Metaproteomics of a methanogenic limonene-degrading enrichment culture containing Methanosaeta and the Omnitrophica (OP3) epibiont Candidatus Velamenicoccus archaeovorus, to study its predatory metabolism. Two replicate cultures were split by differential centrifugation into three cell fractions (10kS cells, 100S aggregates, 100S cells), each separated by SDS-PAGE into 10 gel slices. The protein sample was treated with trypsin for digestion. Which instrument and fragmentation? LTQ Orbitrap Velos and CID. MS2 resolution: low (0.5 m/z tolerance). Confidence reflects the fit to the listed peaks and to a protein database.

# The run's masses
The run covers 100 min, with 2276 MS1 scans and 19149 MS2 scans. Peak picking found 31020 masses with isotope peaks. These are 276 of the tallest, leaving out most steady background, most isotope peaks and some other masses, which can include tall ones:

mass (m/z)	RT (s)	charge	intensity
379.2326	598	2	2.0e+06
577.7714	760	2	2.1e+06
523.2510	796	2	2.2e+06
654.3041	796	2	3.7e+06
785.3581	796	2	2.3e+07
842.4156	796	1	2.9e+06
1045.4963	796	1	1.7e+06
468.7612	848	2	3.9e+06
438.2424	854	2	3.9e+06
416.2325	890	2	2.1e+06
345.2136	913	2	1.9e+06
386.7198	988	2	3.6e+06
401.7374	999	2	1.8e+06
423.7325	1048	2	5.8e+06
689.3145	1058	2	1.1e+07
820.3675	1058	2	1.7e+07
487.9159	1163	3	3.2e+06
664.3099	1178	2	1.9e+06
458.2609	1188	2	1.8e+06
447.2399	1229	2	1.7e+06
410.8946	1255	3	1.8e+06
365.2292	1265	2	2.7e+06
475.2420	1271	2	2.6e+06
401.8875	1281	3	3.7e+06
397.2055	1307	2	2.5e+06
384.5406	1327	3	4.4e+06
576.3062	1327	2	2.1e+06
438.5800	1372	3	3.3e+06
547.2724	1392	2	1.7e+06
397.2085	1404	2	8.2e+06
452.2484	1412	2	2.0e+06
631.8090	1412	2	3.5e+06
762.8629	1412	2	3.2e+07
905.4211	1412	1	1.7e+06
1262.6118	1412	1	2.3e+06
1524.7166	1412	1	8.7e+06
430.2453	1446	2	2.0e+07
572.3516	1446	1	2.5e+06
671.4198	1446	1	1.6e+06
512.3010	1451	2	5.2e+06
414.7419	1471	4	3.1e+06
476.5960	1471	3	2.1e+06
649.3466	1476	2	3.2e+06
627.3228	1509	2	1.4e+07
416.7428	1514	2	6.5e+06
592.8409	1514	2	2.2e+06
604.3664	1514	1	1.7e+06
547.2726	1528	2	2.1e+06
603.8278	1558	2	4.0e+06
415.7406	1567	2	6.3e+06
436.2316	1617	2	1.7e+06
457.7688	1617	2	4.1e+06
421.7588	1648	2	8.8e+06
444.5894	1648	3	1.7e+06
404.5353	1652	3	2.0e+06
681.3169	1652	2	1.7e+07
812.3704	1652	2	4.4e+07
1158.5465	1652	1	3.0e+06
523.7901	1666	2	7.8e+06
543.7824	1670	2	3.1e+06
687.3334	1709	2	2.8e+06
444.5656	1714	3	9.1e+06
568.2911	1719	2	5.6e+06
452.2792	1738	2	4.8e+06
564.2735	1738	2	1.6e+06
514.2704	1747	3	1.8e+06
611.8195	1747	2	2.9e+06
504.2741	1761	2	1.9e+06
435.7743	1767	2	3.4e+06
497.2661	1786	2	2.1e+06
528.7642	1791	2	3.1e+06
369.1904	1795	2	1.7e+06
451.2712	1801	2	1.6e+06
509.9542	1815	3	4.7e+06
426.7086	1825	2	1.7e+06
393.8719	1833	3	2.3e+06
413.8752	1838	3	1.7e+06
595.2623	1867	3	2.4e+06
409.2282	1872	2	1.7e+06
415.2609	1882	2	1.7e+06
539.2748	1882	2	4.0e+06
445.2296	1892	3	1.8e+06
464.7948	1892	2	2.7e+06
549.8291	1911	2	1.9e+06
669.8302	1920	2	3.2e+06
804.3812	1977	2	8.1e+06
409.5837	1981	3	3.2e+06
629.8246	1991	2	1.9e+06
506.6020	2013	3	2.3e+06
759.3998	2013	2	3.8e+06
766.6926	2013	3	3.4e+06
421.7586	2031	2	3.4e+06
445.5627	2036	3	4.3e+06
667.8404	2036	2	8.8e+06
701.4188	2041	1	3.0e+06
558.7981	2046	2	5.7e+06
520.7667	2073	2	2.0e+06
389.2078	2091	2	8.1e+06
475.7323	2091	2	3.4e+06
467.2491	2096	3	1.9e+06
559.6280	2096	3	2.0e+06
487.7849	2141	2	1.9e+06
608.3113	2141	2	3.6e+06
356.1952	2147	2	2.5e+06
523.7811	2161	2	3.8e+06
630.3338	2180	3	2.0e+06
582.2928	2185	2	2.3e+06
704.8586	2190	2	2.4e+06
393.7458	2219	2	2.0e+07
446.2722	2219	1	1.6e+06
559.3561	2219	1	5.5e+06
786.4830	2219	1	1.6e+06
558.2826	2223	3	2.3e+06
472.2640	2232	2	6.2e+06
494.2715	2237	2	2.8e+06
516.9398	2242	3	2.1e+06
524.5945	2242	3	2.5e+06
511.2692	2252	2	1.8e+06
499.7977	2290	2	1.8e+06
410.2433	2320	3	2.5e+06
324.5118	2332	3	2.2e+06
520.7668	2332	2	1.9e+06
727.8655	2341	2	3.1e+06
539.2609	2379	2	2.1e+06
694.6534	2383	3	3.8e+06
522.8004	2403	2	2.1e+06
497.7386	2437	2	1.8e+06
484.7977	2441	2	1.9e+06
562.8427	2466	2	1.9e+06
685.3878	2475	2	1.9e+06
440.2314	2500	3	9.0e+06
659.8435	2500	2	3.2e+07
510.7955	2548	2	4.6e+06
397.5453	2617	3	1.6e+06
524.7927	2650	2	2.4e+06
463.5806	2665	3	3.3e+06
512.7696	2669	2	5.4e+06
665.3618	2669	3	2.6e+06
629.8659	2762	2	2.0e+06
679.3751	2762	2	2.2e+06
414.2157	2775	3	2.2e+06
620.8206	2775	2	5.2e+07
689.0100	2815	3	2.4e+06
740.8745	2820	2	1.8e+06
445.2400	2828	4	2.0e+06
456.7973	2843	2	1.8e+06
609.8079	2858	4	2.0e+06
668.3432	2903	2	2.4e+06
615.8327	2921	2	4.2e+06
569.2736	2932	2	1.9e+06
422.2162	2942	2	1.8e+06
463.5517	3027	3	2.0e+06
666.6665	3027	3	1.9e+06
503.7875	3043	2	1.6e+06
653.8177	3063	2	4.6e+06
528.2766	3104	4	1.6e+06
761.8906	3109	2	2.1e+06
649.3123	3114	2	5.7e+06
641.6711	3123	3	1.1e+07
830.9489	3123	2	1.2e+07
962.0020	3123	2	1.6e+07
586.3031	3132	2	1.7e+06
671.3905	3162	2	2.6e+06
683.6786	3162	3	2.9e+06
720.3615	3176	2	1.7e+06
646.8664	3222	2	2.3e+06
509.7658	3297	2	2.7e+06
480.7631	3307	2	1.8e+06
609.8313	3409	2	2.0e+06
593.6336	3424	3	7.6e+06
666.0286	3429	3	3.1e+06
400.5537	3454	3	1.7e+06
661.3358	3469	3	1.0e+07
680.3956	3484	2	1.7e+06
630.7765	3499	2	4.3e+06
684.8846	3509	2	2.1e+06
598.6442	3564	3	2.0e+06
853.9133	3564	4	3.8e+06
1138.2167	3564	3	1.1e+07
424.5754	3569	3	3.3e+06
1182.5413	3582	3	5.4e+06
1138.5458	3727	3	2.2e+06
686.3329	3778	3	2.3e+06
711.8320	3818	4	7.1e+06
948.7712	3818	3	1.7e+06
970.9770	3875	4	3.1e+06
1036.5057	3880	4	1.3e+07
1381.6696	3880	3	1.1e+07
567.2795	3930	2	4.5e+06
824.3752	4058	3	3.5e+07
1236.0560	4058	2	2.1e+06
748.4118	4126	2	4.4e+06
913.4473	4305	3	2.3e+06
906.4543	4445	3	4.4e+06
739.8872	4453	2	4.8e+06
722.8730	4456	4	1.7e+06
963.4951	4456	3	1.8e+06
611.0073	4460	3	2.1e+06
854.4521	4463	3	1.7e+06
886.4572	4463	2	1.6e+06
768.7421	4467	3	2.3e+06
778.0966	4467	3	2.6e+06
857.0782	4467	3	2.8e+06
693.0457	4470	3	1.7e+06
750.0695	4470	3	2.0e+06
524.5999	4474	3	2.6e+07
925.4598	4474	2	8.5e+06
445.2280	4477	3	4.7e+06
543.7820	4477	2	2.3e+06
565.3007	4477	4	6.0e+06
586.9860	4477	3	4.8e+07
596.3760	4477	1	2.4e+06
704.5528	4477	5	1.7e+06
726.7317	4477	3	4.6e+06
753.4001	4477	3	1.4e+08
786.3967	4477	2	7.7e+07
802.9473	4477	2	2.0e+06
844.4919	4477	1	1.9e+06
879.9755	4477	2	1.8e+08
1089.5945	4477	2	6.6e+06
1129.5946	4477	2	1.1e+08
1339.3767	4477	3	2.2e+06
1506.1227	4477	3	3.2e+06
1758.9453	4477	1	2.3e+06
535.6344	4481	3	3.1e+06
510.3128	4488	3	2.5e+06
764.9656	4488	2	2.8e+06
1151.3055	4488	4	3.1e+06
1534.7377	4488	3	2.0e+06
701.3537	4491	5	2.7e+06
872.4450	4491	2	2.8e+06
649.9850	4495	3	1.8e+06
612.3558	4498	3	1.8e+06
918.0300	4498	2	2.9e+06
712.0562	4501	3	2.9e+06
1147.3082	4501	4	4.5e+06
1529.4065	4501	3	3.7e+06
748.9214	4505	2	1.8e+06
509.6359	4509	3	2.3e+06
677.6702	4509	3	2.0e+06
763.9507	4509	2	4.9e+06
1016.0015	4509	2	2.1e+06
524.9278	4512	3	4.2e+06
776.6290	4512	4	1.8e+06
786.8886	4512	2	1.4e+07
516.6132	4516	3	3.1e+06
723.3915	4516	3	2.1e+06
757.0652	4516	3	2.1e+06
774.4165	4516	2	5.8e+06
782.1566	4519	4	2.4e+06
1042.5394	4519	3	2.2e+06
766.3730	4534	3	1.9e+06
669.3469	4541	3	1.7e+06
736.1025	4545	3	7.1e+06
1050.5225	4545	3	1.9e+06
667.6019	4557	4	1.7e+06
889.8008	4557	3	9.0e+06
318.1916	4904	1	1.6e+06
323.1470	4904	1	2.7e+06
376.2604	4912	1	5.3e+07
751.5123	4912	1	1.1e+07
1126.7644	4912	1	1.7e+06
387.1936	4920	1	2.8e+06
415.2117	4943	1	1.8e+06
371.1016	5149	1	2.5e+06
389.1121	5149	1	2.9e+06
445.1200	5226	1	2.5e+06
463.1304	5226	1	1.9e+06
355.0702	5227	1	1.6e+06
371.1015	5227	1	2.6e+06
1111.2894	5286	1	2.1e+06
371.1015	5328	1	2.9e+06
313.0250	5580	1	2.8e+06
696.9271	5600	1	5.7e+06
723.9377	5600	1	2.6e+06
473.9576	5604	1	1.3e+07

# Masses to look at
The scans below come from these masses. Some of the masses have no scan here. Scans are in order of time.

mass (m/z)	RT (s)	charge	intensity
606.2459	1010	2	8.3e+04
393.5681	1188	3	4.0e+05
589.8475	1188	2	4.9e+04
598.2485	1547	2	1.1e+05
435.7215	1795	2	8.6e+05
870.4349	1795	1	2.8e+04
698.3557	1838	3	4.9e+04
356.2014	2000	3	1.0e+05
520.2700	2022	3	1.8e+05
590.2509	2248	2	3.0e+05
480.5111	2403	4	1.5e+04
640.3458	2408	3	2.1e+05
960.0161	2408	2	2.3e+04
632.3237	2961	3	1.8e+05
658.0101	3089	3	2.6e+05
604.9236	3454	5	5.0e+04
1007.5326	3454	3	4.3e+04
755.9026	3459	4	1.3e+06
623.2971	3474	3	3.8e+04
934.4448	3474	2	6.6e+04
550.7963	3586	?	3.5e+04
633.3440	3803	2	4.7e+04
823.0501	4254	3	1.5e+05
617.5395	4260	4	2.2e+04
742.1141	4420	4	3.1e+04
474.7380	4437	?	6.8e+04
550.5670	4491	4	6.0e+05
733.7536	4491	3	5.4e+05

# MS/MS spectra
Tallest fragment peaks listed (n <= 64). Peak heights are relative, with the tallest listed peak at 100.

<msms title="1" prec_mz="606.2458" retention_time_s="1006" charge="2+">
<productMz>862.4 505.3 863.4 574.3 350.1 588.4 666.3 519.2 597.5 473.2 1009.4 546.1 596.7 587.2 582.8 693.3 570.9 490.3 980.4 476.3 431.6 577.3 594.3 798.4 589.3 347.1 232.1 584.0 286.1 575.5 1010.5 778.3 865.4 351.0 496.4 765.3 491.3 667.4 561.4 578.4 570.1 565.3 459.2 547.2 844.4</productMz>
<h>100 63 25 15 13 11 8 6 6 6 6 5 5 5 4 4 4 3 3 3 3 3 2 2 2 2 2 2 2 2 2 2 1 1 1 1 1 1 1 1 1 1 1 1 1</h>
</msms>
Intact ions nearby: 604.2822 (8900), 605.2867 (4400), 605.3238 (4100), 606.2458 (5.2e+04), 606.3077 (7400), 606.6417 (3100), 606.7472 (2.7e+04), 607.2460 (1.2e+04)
Ions assigned:
232.1 → y2
347.1 → y3
519.2 → y5
666.3 → y6
862.4 → y8
505.3 → y9++
570.9 → y10++
350.1 → b3
546.1 → b5
693.3 → b6
865.4 → b8
980.4 → b9
597.5 → precursor-H2O++
351.0 → b3 isotope
547.2 → b5 isotope
667.4 → y6 isotope
863.4 → y8 isotope
Match: AMM[Oxidation]PVM[Oxidation]GDDGR (high)

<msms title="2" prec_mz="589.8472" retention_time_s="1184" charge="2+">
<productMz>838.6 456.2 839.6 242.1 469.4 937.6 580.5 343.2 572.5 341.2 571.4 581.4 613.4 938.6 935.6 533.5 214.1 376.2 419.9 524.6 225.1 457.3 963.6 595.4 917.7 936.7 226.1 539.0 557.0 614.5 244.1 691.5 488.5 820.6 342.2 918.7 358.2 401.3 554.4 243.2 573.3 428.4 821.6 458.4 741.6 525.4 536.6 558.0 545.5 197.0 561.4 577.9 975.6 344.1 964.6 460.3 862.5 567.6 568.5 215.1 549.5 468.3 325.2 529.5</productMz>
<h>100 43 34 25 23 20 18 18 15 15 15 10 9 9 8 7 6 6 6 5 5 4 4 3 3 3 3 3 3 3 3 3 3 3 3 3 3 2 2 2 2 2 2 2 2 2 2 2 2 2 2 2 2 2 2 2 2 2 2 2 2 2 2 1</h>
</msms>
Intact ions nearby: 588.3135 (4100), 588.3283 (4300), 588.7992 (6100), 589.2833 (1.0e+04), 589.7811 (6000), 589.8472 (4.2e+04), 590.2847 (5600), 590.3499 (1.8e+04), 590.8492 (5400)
Ions assigned:
244.1 → y2
613.4 → y6
741.6 → y7
838.6 → y8
419.9 → y8++
937.6 → y9
469.4 → y9++
533.5 → y10++
242.1 → b2
341.2 → b3
935.6 → b9
595.4 → y6-H2O
820.6 → y8-H2O
225.1 → b2-NH3
917.7 → b9-H2O
614.5 → y6 isotope
839.6 → y8 isotope
936.7 → b9 isotope
938.6 → y9 isotope
Match: IQVPKPSNAPK (high)

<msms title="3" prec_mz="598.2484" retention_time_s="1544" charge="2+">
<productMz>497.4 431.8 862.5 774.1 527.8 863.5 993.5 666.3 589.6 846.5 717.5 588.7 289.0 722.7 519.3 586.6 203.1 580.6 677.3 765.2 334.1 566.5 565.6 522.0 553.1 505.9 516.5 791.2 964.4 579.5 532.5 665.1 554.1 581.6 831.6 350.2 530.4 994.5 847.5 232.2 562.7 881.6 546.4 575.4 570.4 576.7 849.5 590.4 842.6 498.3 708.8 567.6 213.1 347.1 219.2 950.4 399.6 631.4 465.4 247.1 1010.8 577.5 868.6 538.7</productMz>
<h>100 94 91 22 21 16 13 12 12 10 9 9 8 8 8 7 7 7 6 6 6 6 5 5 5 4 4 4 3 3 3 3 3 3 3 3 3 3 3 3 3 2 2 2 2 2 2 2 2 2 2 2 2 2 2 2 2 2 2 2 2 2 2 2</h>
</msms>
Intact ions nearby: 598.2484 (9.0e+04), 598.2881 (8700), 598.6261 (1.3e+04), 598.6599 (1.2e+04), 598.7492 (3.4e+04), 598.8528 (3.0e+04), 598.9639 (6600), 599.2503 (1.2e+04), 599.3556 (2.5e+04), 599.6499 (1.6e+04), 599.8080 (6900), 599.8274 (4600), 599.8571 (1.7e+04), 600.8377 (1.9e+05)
Relative to scan 1, the neutral mass is about 15.99 Da lighter. Shared peaks include scan 1's y2, y5, y6 and y8. Moved by the same mass, divided by the ion's charge: that scan's b3 to 334.1, b5 to 530.4, b6 to 677.3, b9 to 964.4, y9++ to 497.4.
Ions assigned:
232.2 → y2
519.3 → y5
666.3 → y6
862.5 → y8
431.8 → y8++
993.5 → y9
497.4 → y9++
203.1 → b2
334.1 → b3
530.4 → b5
677.3 → b6
964.4 → b9
589.6 → precursor-H2O++
863.5 → y8 isotope
994.5 → y9 isotope
Match: AMMPVM[Oxidation]GDDGR (high)

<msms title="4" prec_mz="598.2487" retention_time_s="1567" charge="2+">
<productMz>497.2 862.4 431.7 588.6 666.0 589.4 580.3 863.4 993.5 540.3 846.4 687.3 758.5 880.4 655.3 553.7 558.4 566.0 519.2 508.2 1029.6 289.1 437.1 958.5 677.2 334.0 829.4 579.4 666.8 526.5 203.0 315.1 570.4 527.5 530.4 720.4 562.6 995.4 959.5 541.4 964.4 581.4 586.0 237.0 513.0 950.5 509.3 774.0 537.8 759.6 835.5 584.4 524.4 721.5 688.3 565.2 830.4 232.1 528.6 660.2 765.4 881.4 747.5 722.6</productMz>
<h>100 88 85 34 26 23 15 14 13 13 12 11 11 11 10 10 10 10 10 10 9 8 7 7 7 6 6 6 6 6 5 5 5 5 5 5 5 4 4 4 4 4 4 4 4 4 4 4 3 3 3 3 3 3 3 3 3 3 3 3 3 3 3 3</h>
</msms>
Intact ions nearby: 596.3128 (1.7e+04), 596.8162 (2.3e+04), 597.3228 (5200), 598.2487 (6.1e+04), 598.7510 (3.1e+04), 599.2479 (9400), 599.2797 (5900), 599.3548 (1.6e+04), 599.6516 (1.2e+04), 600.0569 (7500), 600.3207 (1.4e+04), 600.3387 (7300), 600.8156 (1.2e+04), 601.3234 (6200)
The same precursor as scan 3 and at about the same time. Recurring here: that scan's b6, b9, y2, y5, y8, y8++, y9 and y9++.
Ions assigned:
232.1 → y2
519.2 → y5
765.4 → y7
862.4 → y8
431.7 → y8++
993.5 → y9
497.2 → y9++
203.0 → b2
677.2 → b6
964.4 → b9
863.4 → y8 isotope
Match: AMMPVM[Oxidation]GDDGR (high)

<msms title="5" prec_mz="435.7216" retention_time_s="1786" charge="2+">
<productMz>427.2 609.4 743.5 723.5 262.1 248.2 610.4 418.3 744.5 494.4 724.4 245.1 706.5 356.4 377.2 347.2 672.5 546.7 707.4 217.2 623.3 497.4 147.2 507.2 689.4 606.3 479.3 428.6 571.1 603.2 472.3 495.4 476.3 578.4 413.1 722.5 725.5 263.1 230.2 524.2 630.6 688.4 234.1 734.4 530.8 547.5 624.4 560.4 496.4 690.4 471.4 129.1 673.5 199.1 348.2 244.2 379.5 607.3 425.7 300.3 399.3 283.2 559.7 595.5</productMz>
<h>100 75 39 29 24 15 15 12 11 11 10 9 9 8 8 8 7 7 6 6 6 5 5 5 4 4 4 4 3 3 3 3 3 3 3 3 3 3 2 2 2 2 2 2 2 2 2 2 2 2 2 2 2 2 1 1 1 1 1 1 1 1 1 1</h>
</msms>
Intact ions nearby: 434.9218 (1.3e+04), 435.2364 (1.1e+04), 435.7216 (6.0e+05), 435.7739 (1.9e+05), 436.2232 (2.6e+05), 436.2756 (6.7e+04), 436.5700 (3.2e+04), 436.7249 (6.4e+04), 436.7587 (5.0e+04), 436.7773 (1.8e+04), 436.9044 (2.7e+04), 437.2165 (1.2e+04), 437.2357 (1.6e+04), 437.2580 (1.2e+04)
Ions assigned:
147.2 → y1
248.2 → y2
347.2 → y3
494.4 → y4
609.4 → y5
723.5 → y6
262.1 → b2
377.2 → b3
524.2 → b4
623.3 → b5
230.2 → y2-H2O
476.3 → y4-H2O
245.1 → b2-NH3
507.2 → b4-NH3
606.3 → b5-NH3
706.5 → b6-H2O or y6-NH3
495.4 → y4 isotope
607.3 → b5-NH3 isotope
610.4 → y5 isotope
624.4 → b5 isotope
Match: FNDFVTK (high)

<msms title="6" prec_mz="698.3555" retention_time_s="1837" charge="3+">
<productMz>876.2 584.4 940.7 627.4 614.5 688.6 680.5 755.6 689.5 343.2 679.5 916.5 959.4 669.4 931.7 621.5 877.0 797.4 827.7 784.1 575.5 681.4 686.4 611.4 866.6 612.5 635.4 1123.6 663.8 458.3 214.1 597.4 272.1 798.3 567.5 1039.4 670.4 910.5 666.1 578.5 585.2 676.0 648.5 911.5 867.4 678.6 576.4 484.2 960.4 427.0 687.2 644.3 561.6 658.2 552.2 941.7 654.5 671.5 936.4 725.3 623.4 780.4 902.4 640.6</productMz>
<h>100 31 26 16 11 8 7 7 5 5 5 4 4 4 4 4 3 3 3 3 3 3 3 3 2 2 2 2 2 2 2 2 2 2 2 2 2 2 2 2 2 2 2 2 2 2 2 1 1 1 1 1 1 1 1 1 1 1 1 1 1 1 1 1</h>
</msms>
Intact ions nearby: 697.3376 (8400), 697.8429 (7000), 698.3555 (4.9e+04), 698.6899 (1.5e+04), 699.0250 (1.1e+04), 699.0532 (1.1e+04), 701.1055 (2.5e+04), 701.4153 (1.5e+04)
Ions assigned:
614.5 → y11++
755.6 → y14++
784.1 → y15++
827.7 → y16++
940.7 → y18++
627.4 → y18+++
214.1 → b2
584.4 → b6
866.6 → b9
916.5 → y8-H2O
931.7 → y18-H2O++
688.6 → b14-H2O++
876.2 → y17++ or b17++
867.4 → b9 isotope
Match: NVEPSGPGQPPVFSNSRPAR (high)

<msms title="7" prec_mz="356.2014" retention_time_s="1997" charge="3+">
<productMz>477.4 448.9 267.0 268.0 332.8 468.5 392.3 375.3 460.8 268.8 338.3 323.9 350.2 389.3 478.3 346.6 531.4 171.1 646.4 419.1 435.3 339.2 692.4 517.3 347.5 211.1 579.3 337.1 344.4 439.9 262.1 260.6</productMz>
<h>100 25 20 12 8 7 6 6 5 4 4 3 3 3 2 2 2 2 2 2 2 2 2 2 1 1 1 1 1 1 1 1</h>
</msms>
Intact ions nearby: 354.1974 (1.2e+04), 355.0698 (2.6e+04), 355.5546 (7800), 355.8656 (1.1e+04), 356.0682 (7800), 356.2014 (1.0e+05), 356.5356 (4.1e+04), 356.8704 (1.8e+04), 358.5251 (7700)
Ions assigned:
375.3 → y3
531.4 → y5
646.4 → y6
323.9 → y6++
392.3 → y7++
448.9 → y8++
477.4 → y9++
692.4 → b7
346.6 → b7++
460.8 → b9++
468.5 → y9-H2O++
350.2 → precursor-H2O+++
Match: LGIHDGVLDK (high)

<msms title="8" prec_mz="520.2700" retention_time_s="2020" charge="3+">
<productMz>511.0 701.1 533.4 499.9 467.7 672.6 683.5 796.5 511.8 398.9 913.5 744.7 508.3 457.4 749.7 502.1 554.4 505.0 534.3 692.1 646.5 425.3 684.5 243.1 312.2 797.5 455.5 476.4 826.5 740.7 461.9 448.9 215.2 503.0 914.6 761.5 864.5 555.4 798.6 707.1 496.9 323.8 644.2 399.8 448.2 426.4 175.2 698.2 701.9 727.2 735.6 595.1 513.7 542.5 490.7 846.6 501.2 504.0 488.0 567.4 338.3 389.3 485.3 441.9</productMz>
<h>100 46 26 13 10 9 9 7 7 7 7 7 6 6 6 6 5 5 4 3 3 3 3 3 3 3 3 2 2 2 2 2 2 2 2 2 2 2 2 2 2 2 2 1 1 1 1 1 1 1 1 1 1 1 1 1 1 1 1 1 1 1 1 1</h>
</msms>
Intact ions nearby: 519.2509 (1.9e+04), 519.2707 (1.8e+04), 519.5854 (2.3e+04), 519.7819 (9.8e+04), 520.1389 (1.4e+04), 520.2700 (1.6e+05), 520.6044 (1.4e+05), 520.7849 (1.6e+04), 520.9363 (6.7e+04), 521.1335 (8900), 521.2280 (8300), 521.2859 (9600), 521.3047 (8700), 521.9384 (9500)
Ions assigned:
476.4 → y4
533.4 → y5
646.5 → y6
672.6 → y12++
701.1 → y13++
467.7 → y13+++
744.7 → y14++
554.4 → b6
913.5 → b9
457.4 → b9++
534.3 → y5 isotope
555.4 → b6 isotope
914.6 → b9 isotope
Match: ASGPLKDEDIGSIEK (high)

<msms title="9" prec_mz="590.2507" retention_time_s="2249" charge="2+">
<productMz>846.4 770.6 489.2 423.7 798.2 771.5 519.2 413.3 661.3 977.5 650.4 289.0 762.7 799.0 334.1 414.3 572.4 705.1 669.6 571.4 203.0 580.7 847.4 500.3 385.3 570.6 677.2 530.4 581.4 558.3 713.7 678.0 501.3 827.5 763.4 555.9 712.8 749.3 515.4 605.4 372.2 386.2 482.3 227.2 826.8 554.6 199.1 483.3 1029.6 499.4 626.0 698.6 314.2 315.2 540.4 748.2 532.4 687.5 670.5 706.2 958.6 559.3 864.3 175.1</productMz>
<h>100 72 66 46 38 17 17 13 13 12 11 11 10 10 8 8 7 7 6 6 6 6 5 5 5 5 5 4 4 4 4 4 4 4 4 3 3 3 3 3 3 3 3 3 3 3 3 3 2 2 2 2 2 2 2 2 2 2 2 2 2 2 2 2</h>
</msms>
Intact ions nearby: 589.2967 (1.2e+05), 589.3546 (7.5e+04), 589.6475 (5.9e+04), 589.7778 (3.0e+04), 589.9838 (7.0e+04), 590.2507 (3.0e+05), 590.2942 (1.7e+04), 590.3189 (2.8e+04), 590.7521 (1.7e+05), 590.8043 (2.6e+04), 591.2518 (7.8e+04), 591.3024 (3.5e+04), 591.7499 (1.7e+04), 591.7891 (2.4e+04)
Relative to scan 3, the neutral mass is about 16.00 Da lighter. The peaks in common include scan 3's b2, b3, b5 and y5. Shifted by that mass, divided by the ion's charge: scan 3's b6 to 661.3, y6 to 650.4, y8 to 846.4, y8++ to 423.7, y9 to 977.5.
Ions assigned:
519.2 → y5
650.4 → y6
749.3 → y7
846.4 → y8
423.7 → y8++
977.5 → y9
489.2 → y9++
203.0 → b2
334.1 → b3
530.4 → b5
661.3 → b6
413.3 → b4-H2O
581.4 → precursor-H2O++
847.4 → y8 isotope
Match: AMMPVMGDDGR (high)

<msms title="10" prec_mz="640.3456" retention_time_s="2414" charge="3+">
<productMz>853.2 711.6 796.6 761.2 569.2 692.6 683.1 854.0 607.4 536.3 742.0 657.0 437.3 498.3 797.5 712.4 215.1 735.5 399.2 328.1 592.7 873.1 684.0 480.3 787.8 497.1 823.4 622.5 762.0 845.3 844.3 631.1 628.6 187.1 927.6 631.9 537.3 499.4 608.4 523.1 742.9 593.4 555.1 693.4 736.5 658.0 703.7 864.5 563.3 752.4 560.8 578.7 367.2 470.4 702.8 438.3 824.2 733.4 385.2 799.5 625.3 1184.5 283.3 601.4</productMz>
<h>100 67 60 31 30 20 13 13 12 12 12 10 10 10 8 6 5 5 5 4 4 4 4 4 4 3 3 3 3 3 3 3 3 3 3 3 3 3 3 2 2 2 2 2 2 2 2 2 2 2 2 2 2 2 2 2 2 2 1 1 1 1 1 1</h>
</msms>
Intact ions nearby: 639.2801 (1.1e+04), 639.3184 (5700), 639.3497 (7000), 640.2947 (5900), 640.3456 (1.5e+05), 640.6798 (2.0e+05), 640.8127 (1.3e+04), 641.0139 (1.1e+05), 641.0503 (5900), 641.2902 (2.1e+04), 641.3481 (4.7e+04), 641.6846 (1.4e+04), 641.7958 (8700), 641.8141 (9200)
Ions assigned:
437.3 → y3
536.3 → y4
607.4 → y5
735.5 → y6
864.5 → y7
683.1 → y11++
711.6 → y12++
761.2 → y13++
796.6 → y14++
853.2 → y15++
569.2 → y15+++
215.1 → b2
328.1 → b3
399.2 → b4
498.3 → b5
799.5 → b8
927.6 → b9
592.7 → b11++
657.0 → b12++
692.6 → b13++
742.0 → b14++
823.4 → b15++
873.1 → b16++
480.3 → b5-H2O
187.1 → a2
438.3 → y3 isotope
499.4 → b5 isotope
608.4 → y5 isotope
736.5 → y6 isotope
Match: TLIAVGDEQKEQAVYVR (high)

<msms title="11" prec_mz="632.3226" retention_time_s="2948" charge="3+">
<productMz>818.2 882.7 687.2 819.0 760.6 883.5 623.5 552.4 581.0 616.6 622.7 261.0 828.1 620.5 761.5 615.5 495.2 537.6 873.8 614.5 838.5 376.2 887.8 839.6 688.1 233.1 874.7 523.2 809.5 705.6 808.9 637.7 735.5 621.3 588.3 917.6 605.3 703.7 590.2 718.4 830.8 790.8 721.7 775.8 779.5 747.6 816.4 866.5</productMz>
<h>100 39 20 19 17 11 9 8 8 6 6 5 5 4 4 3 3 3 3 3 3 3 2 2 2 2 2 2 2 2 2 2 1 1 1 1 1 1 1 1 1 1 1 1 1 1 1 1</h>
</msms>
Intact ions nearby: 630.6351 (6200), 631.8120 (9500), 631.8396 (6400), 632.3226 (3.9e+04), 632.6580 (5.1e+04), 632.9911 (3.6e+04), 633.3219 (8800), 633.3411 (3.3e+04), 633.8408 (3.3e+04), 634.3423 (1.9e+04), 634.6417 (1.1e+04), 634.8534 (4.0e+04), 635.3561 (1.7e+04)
Ions assigned:
537.6 → y10++
581.0 → y11++
687.2 → y13++
760.6 → y14++
818.2 → y15++
882.7 → y16++
261.0 → b2
376.2 → b3
233.1 → a2
495.2 → a4
Match: MEDFVISGVTLNKNEAK (high)

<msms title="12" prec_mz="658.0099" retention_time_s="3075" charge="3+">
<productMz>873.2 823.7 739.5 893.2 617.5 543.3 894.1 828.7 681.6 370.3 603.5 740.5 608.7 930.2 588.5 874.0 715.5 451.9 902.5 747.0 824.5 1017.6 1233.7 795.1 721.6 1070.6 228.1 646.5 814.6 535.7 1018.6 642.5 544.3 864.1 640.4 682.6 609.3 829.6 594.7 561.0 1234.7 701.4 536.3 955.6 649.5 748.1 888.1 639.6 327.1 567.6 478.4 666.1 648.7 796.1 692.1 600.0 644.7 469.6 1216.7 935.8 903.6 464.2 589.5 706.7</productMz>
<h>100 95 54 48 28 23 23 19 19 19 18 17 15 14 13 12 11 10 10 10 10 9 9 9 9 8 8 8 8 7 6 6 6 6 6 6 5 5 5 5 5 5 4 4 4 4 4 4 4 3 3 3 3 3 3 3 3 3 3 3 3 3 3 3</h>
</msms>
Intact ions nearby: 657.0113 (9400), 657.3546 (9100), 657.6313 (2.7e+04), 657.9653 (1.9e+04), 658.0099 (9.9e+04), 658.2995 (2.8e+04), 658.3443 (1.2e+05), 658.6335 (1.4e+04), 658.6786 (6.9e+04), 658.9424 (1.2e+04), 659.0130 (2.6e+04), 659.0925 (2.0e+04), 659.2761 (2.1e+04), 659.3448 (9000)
Ions assigned:
543.3 → y5
642.5 → y6
739.5 → y7
370.3 → y7++
902.5 → y8
451.9 → y8++
1017.6 → y9
721.6 → y13++
795.1 → y14++
823.7 → y15++
873.2 → y16++
930.2 → y17++
228.1 → b2
327.1 → b3
955.6 → b9
478.4 → b9++
1070.6 → b10
535.7 → b10++
1233.7 → b11
617.5 → b11++
715.5 → b13++
828.7 → b15++
544.3 → y5 isotope
740.5 → y7 isotope
903.6 → y8 isotope
1018.6 → y9 isotope
1234.7 → b11 isotope
Match: LNVGFTHSVDYPVPEGIK (high)

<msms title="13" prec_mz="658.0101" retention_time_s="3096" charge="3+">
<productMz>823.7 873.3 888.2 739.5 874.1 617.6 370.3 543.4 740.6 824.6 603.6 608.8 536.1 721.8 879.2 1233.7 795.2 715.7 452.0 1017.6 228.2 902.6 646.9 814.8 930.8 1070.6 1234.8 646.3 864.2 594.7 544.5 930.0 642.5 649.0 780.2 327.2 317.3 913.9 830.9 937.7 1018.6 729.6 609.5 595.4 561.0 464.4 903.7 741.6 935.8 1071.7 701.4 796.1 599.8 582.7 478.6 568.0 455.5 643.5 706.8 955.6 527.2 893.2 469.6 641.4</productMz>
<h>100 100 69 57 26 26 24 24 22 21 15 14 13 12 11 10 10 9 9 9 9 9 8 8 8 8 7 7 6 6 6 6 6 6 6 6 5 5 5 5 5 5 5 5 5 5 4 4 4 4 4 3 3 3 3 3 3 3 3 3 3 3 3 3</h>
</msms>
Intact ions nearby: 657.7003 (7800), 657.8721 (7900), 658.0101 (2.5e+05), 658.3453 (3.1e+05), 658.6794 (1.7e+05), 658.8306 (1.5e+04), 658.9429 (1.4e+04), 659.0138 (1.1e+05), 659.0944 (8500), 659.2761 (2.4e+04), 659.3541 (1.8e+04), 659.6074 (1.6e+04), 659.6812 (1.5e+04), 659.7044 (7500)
Same precursor as scan 12 and at about the same time. Recurring here: scan 12's y8, y8++, y9, y13++, y14++, y15++, y16++ and y17++.
Ions assigned:
317.3 → y3
543.4 → y5
642.5 → y6
739.5 → y7
370.3 → y7++
902.6 → y8
452.0 → y8++
1017.6 → y9
721.8 → y13++
795.2 → y14++
823.7 → y15++
873.3 → y16++
930.0 → y17++
228.2 → b2
327.2 → b3
955.6 → b9
1070.6 → b10
536.1 → b10++
1233.7 → b11
617.6 → b11++
715.7 → b13++
544.5 → y5 isotope
643.5 → y6 isotope
740.6 → y7 isotope
903.7 → y8 isotope
1018.6 → y9 isotope
1071.7 → b10 isotope
1234.8 → b11 isotope
Match: LNVGFTHSVDYPVPEGIK (high)

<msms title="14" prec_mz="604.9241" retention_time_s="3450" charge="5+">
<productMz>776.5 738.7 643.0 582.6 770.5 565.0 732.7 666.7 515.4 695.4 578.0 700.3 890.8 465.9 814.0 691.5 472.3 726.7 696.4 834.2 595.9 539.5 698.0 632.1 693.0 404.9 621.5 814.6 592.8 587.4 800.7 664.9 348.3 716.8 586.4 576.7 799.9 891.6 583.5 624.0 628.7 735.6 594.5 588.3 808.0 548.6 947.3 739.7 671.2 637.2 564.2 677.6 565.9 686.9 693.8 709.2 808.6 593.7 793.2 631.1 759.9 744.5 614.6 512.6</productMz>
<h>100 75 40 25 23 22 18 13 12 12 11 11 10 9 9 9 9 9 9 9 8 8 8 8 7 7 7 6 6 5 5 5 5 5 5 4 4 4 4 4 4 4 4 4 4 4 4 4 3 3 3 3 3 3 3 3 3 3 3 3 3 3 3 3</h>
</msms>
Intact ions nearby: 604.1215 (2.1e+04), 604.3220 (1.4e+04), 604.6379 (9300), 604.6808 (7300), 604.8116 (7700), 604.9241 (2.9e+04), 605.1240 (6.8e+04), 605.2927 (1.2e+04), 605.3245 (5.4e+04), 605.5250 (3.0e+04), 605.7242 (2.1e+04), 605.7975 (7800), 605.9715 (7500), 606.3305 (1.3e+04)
Ions assigned:
465.9 → y10++
515.4 → y11++
565.0 → y12++
643.0 → y20+++
666.7 → y21+++
700.3 → y22+++
738.7 → y23+++
814.0 → y25+++
695.4 → b8
808.6 → b9
776.5 → b17++
834.2 → b18++
Match: IGAPATAIIDTAGAEKADLIVVGSHGESGATK (fairly high)

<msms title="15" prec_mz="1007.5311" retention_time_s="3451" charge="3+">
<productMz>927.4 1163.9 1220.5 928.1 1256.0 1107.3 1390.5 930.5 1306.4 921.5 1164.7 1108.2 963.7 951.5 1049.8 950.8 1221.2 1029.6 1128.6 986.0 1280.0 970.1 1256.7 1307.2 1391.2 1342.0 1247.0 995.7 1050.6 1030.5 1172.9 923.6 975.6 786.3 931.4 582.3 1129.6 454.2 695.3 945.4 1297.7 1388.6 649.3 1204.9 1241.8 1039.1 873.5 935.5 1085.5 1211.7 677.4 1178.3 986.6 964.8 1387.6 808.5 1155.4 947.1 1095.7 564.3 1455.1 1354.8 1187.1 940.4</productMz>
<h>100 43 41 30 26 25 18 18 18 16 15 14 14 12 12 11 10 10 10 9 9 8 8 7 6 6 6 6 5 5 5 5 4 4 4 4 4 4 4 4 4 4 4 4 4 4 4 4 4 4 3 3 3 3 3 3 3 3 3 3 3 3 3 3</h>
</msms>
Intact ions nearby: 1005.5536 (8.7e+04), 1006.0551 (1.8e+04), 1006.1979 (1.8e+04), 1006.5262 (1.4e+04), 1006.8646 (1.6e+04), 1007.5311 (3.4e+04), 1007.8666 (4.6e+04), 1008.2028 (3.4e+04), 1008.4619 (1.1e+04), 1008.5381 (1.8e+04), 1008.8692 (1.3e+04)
Ions assigned:
649.3 → y7
786.3 → y8
873.5 → y9
930.5 → y10
1029.6 → y11
1128.6 → y12
1241.8 → y13
1354.8 → y14
963.7 → y20++
1049.8 → y22++
1107.3 → y23++
1163.9 → y24++
1220.5 → y25++
1256.0 → y26++
1306.4 → y27++
1390.5 → y29++
927.4 → y29+++
950.8 → y30+++
970.1 → y31+++
582.3 → b7
808.5 → b9
923.6 → b10
1095.7 → b12
947.1 → b20++
1280.0 → b27++
677.4 → b8-H2O
931.4 → y10 isotope
1030.5 → y11 isotope
1129.6 → y12 isotope
Match: IGAPATAIIDTAGAEKADLIVVGSHGESGATK (high)

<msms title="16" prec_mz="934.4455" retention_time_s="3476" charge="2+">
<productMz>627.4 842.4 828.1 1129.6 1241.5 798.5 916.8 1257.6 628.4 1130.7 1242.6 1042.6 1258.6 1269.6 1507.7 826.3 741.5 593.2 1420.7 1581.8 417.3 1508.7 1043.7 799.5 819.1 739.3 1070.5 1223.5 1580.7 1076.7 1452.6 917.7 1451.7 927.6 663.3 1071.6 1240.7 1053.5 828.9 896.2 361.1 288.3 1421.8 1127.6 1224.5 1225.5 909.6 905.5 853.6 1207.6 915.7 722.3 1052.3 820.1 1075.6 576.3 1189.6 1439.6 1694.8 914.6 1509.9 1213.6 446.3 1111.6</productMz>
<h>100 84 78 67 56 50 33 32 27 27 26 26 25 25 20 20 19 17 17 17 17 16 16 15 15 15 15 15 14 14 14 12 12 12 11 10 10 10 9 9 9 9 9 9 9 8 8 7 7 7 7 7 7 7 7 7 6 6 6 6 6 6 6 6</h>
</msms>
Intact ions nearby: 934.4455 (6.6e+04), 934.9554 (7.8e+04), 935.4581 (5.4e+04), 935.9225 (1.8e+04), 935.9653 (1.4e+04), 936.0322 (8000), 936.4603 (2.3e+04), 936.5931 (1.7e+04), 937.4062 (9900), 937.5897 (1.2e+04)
Ions assigned:
288.3 → y2
417.3 → y3
627.4 → y5
741.5 → y6
798.5 → y7
927.6 → y8
1042.6 → y9
1129.6 → y10
1257.6 → y11
1420.7 → y12
1507.7 → y13
828.1 → y14++
361.1 → b3
739.3 → b6
826.3 → b7
1070.5 → b9
1127.6 → b10
1241.5 → b11
1451.7 → b13
1580.7 → b14
909.6 → y8-H2O
1111.6 → y10-H2O
1240.7 → y11-NH3
819.1 → y14-H2O++
593.2 → b5-H2O
722.3 → b6-NH3
1052.3 → b9-H2O
1053.5 → b9-NH3
1223.5 → b11-H2O
1213.6 → a11
628.4 → y5 isotope
799.5 → y7 isotope
1043.7 → y9 isotope
1071.6 → b9 isotope
1130.7 → y10 isotope
1242.6 → b11 isotope
1258.6 → y11 isotope
1421.8 → y12 isotope
1452.6 → b13 isotope
1508.7 → y13 isotope
1581.8 → b14 isotope
Match: NVFSYQSDEGNPLELR (high)

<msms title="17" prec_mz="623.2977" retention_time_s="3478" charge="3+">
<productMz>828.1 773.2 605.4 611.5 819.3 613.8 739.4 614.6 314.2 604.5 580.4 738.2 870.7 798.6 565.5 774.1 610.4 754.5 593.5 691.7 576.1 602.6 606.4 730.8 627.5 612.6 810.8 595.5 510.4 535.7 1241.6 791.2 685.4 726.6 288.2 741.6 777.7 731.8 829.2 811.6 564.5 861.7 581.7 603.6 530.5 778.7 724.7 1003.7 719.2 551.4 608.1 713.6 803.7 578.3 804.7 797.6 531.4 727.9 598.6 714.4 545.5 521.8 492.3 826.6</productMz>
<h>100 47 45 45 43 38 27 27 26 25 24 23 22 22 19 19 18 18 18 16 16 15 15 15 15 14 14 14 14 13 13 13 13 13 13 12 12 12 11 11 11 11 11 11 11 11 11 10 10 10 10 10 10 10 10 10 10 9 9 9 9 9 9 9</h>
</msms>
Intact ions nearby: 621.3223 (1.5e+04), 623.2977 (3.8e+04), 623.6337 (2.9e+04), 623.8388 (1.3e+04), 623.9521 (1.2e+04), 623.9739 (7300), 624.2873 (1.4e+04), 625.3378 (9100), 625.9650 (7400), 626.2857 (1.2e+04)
The same neutral mass as scan 16, at another charge and at about the same time. Shared peaks include scan 16's b6, b7, b11, y2, y5, y6, y7 and y14++.
Ions assigned:
288.2 → y2
530.5 → y4
627.5 → y5
741.6 → y6
798.6 → y7
521.8 → y9++
565.5 → y10++
754.5 → y13++
828.1 → y14++
611.5 → b5
739.4 → b6
826.6 → b7
564.5 → b10++
1241.6 → b11
726.6 → b13++
791.2 → b14++
612.6 → b5 isotope
Match: NVFSYQSDEGNPLELR (high)

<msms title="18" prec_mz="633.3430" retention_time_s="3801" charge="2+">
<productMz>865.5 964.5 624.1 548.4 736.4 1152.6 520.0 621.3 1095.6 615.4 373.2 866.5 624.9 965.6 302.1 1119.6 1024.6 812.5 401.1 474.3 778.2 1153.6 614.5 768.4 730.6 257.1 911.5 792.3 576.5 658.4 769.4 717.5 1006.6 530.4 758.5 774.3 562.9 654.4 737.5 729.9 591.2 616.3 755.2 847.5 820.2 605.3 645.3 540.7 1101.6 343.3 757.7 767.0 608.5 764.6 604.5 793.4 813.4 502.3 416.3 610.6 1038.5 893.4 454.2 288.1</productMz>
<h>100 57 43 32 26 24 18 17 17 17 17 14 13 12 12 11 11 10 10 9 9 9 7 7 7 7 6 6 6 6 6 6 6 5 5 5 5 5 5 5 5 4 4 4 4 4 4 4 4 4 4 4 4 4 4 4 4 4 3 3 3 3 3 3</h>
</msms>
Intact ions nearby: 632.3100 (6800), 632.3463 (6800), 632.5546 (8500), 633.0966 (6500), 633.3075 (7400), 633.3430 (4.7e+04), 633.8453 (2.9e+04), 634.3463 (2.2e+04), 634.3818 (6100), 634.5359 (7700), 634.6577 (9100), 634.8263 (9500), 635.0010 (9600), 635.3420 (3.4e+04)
Ions assigned:
474.3 → y4
621.3 → y5
736.4 → y6
865.5 → y7
964.5 → y8
1095.6 → y9
548.4 → y9++
1152.6 → y10
302.1 → b3
401.1 → b4
530.4 → b5
645.3 → b6
792.3 → b7
893.4 → b8
1006.6 → b9
1119.6 → b10
847.5 → y7-H2O
774.3 → b7-H2O
1101.6 → b10-H2O
502.3 → a5
373.2 → y3 or a4
624.1 → precursor-H2O++
737.5 → y6 isotope
793.4 → b7 isotope
866.5 → y7 isotope
965.6 → y8 isotope
1153.6 → y10 isotope
Match: IGMVEDFTLIK (high)

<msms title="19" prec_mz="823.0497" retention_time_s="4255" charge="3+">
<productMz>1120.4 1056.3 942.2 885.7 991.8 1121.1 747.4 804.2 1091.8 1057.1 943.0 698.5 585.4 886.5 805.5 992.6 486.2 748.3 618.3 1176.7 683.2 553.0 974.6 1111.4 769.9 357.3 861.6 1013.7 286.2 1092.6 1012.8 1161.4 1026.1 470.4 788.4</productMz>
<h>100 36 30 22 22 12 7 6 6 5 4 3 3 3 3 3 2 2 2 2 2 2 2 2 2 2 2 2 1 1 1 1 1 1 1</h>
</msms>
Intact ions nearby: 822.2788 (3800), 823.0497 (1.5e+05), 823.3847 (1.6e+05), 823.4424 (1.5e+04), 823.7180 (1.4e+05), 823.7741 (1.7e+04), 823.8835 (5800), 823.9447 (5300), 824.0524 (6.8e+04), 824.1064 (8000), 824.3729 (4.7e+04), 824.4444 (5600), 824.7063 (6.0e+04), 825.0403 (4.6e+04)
Ions assigned:
804.2 → y13++
885.7 → y14++
942.2 → y15++
991.8 → y16++
1056.3 → y17++
1091.8 → y18++
1120.4 → y19++
486.2 → b5
585.4 → b6
698.5 → b7
Match: DIGAEVIYLEEMPEEERGEMK (high)

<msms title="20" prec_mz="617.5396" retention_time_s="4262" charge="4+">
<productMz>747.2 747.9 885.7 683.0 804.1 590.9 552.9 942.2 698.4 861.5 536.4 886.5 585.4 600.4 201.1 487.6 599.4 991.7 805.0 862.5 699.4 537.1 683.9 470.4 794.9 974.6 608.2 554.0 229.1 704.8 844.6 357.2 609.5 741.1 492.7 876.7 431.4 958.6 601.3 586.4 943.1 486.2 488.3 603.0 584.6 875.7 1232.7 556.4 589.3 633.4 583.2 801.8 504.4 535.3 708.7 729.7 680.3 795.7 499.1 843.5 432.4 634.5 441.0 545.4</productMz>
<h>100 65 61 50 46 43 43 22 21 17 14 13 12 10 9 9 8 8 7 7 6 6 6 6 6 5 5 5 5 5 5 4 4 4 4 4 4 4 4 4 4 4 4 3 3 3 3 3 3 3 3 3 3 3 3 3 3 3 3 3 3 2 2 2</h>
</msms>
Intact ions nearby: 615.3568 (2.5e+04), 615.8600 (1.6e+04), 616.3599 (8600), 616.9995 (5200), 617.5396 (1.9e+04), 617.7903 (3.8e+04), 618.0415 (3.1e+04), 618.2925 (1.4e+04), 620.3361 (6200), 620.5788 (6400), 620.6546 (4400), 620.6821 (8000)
Same neutral mass as scan 19, in a different charge state and at about the same time. The peaks in common include that scan's b5, b6, b7, y13++, y14++, y15++ and y16++.
Ions assigned:
683.0 → y11++
804.1 → y13++
536.4 → y13+++
885.7 → y14++
590.9 → y14+++
942.2 → y15++
991.7 → y16++
229.1 → b2
357.2 → b4
486.2 → b5
585.4 → b6
698.4 → b7
861.5 → b8
974.6 → b9
1232.7 → b11
843.5 → b8-H2O
201.1 → a2
747.2 → y12++ or y19+++
586.4 → b6 isotope
699.4 → b7 isotope
862.5 → b8 isotope
Match: DIGAEVIYLEEMPEEERGEMK (high)

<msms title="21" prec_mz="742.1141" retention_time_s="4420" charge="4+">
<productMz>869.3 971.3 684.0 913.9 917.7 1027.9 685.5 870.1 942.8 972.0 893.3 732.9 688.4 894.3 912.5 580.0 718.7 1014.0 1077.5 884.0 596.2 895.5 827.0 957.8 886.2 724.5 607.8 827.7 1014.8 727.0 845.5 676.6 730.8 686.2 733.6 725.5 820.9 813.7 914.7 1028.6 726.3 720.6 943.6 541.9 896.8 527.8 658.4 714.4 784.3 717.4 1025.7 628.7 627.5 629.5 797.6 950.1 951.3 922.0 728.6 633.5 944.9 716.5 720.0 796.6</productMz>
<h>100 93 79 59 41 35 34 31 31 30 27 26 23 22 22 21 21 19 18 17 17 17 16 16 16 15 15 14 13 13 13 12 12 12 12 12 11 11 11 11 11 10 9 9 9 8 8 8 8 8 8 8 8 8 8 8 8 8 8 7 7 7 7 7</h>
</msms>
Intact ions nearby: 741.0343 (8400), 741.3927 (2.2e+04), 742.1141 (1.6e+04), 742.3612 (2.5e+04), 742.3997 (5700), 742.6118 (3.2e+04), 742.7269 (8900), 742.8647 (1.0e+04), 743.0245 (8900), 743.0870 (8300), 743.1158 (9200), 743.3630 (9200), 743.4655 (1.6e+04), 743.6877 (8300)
Ions assigned:
917.7 → y7
869.3 → y14++
942.8 → y15++
971.3 → y16++
1027.9 → y17++
685.5 → y17+++
627.5 → b6
714.4 → b7
912.5 → b9
Match: NIGNDISVVIGM[Oxidation]PSLFYDPENVDERR (high)

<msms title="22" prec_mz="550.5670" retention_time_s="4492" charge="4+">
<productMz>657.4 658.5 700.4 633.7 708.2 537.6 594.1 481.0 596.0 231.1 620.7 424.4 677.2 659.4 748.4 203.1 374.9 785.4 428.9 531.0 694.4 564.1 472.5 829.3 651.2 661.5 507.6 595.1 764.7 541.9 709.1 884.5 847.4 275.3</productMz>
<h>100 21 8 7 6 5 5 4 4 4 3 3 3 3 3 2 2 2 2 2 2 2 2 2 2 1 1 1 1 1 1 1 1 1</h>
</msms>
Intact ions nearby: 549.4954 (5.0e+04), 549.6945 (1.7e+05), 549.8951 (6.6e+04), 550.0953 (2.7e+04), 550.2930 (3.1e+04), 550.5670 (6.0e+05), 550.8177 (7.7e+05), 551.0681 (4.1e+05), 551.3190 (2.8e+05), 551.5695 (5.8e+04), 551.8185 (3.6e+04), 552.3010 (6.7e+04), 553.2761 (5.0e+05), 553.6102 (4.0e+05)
Ions assigned:
748.4 → y7
424.4 → y8++
481.0 → y9++
537.6 → y10++
594.1 → y11++
708.2 → y13++
633.7 → y17+++
657.4 → y18+++
231.1 → b2
620.7 → b11++
677.2 → b12++
203.1 → a2
Match: TEAIKELVELLIVSGDVDKK (high)

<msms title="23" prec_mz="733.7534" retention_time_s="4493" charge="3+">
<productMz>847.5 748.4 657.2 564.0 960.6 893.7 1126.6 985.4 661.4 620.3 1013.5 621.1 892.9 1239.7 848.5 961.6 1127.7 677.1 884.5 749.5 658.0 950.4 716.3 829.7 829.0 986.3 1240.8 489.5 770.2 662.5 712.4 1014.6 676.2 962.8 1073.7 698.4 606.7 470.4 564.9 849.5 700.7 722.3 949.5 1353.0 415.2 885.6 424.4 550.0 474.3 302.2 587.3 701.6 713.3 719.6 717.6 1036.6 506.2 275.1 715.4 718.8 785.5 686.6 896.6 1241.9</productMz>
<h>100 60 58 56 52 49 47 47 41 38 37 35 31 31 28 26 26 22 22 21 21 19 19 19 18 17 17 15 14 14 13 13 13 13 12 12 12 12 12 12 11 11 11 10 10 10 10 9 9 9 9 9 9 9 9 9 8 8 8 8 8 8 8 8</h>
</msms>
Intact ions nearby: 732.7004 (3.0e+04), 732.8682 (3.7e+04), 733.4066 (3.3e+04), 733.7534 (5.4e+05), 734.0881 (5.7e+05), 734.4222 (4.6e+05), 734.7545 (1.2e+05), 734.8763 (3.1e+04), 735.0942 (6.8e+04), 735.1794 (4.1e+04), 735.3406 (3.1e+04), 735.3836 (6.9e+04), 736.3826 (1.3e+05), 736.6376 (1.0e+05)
The same neutral mass as scan 22, in a different charge state and at about the same time. Recurring here: that scan's b11++, b12++, y7, y8++ and y18+++.
Ions assigned:
275.1 → y2
661.4 → y6
748.4 → y7
847.5 → y8
424.4 → y8++
960.6 → y9
1073.7 → y10
829.0 → y15++
892.9 → y16++
949.5 → y17++
985.4 → y18++
657.2 → y18+++
302.2 → b3
415.2 → b4
785.5 → b7
884.5 → b8
1013.5 → b9
1126.6 → b10
564.0 → b10++
1239.7 → b11
620.3 → b11++
677.1 → b12++
770.2 → b14++
587.3 → y5-NH3
717.6 → b13-H2O++
896.6 → b17-H2O++
662.5 → y6 isotope
749.5 → y7 isotope
848.5 → y8 isotope
885.6 → b8 isotope
961.6 → y9 isotope
1014.6 → b9 isotope
1127.7 → b10 isotope
1240.8 → b11 isotope
Match: TEAIKELVELLIVSGDVDKK (high)

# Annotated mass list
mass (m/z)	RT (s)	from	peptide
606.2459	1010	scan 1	AMM[Oxidation]PVM[Oxidation]GDDGR
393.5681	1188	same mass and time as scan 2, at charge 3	IQVPKPSNAPK
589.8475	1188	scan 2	IQVPKPSNAPK
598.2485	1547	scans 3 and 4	AMMPVM[Oxidation]GDDGR
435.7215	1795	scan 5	FNDFVTK
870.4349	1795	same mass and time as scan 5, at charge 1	FNDFVTK
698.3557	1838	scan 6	NVEPSGPGQPPVFSNSRPAR
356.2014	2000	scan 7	LGIHDGVLDK
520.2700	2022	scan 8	ASGPLKDEDIGSIEK
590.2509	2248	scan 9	AMMPVMGDDGR
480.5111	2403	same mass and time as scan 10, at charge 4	TLIAVGDEQKEQAVYVR
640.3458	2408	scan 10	TLIAVGDEQKEQAVYVR
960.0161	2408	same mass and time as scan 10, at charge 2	TLIAVGDEQKEQAVYVR
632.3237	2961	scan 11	MEDFVISGVTLNKNEAK
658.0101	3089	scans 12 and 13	LNVGFTHSVDYPVPEGIK
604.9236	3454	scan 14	IGAPATAIIDTAGAEKADLIVVGSHGESGATK
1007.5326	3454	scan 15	IGAPATAIIDTAGAEKADLIVVGSHGESGATK
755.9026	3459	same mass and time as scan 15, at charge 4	IGAPATAIIDTAGAEKADLIVVGSHGESGATK
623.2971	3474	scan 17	NVFSYQSDEGNPLELR
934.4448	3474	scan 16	NVFSYQSDEGNPLELR
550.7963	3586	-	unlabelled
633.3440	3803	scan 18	IGMVEDFTLIK
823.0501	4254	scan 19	DIGAEVIYLEEMPEEERGEMK
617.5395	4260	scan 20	DIGAEVIYLEEMPEEERGEMK
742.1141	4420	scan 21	NIGNDISVVIGM[Oxidation]PSLFYDPENVDERR
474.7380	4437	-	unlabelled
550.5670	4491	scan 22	TEAIKELVELLIVSGDVDKK
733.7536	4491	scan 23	TEAIKELVELLIVSGDVDKK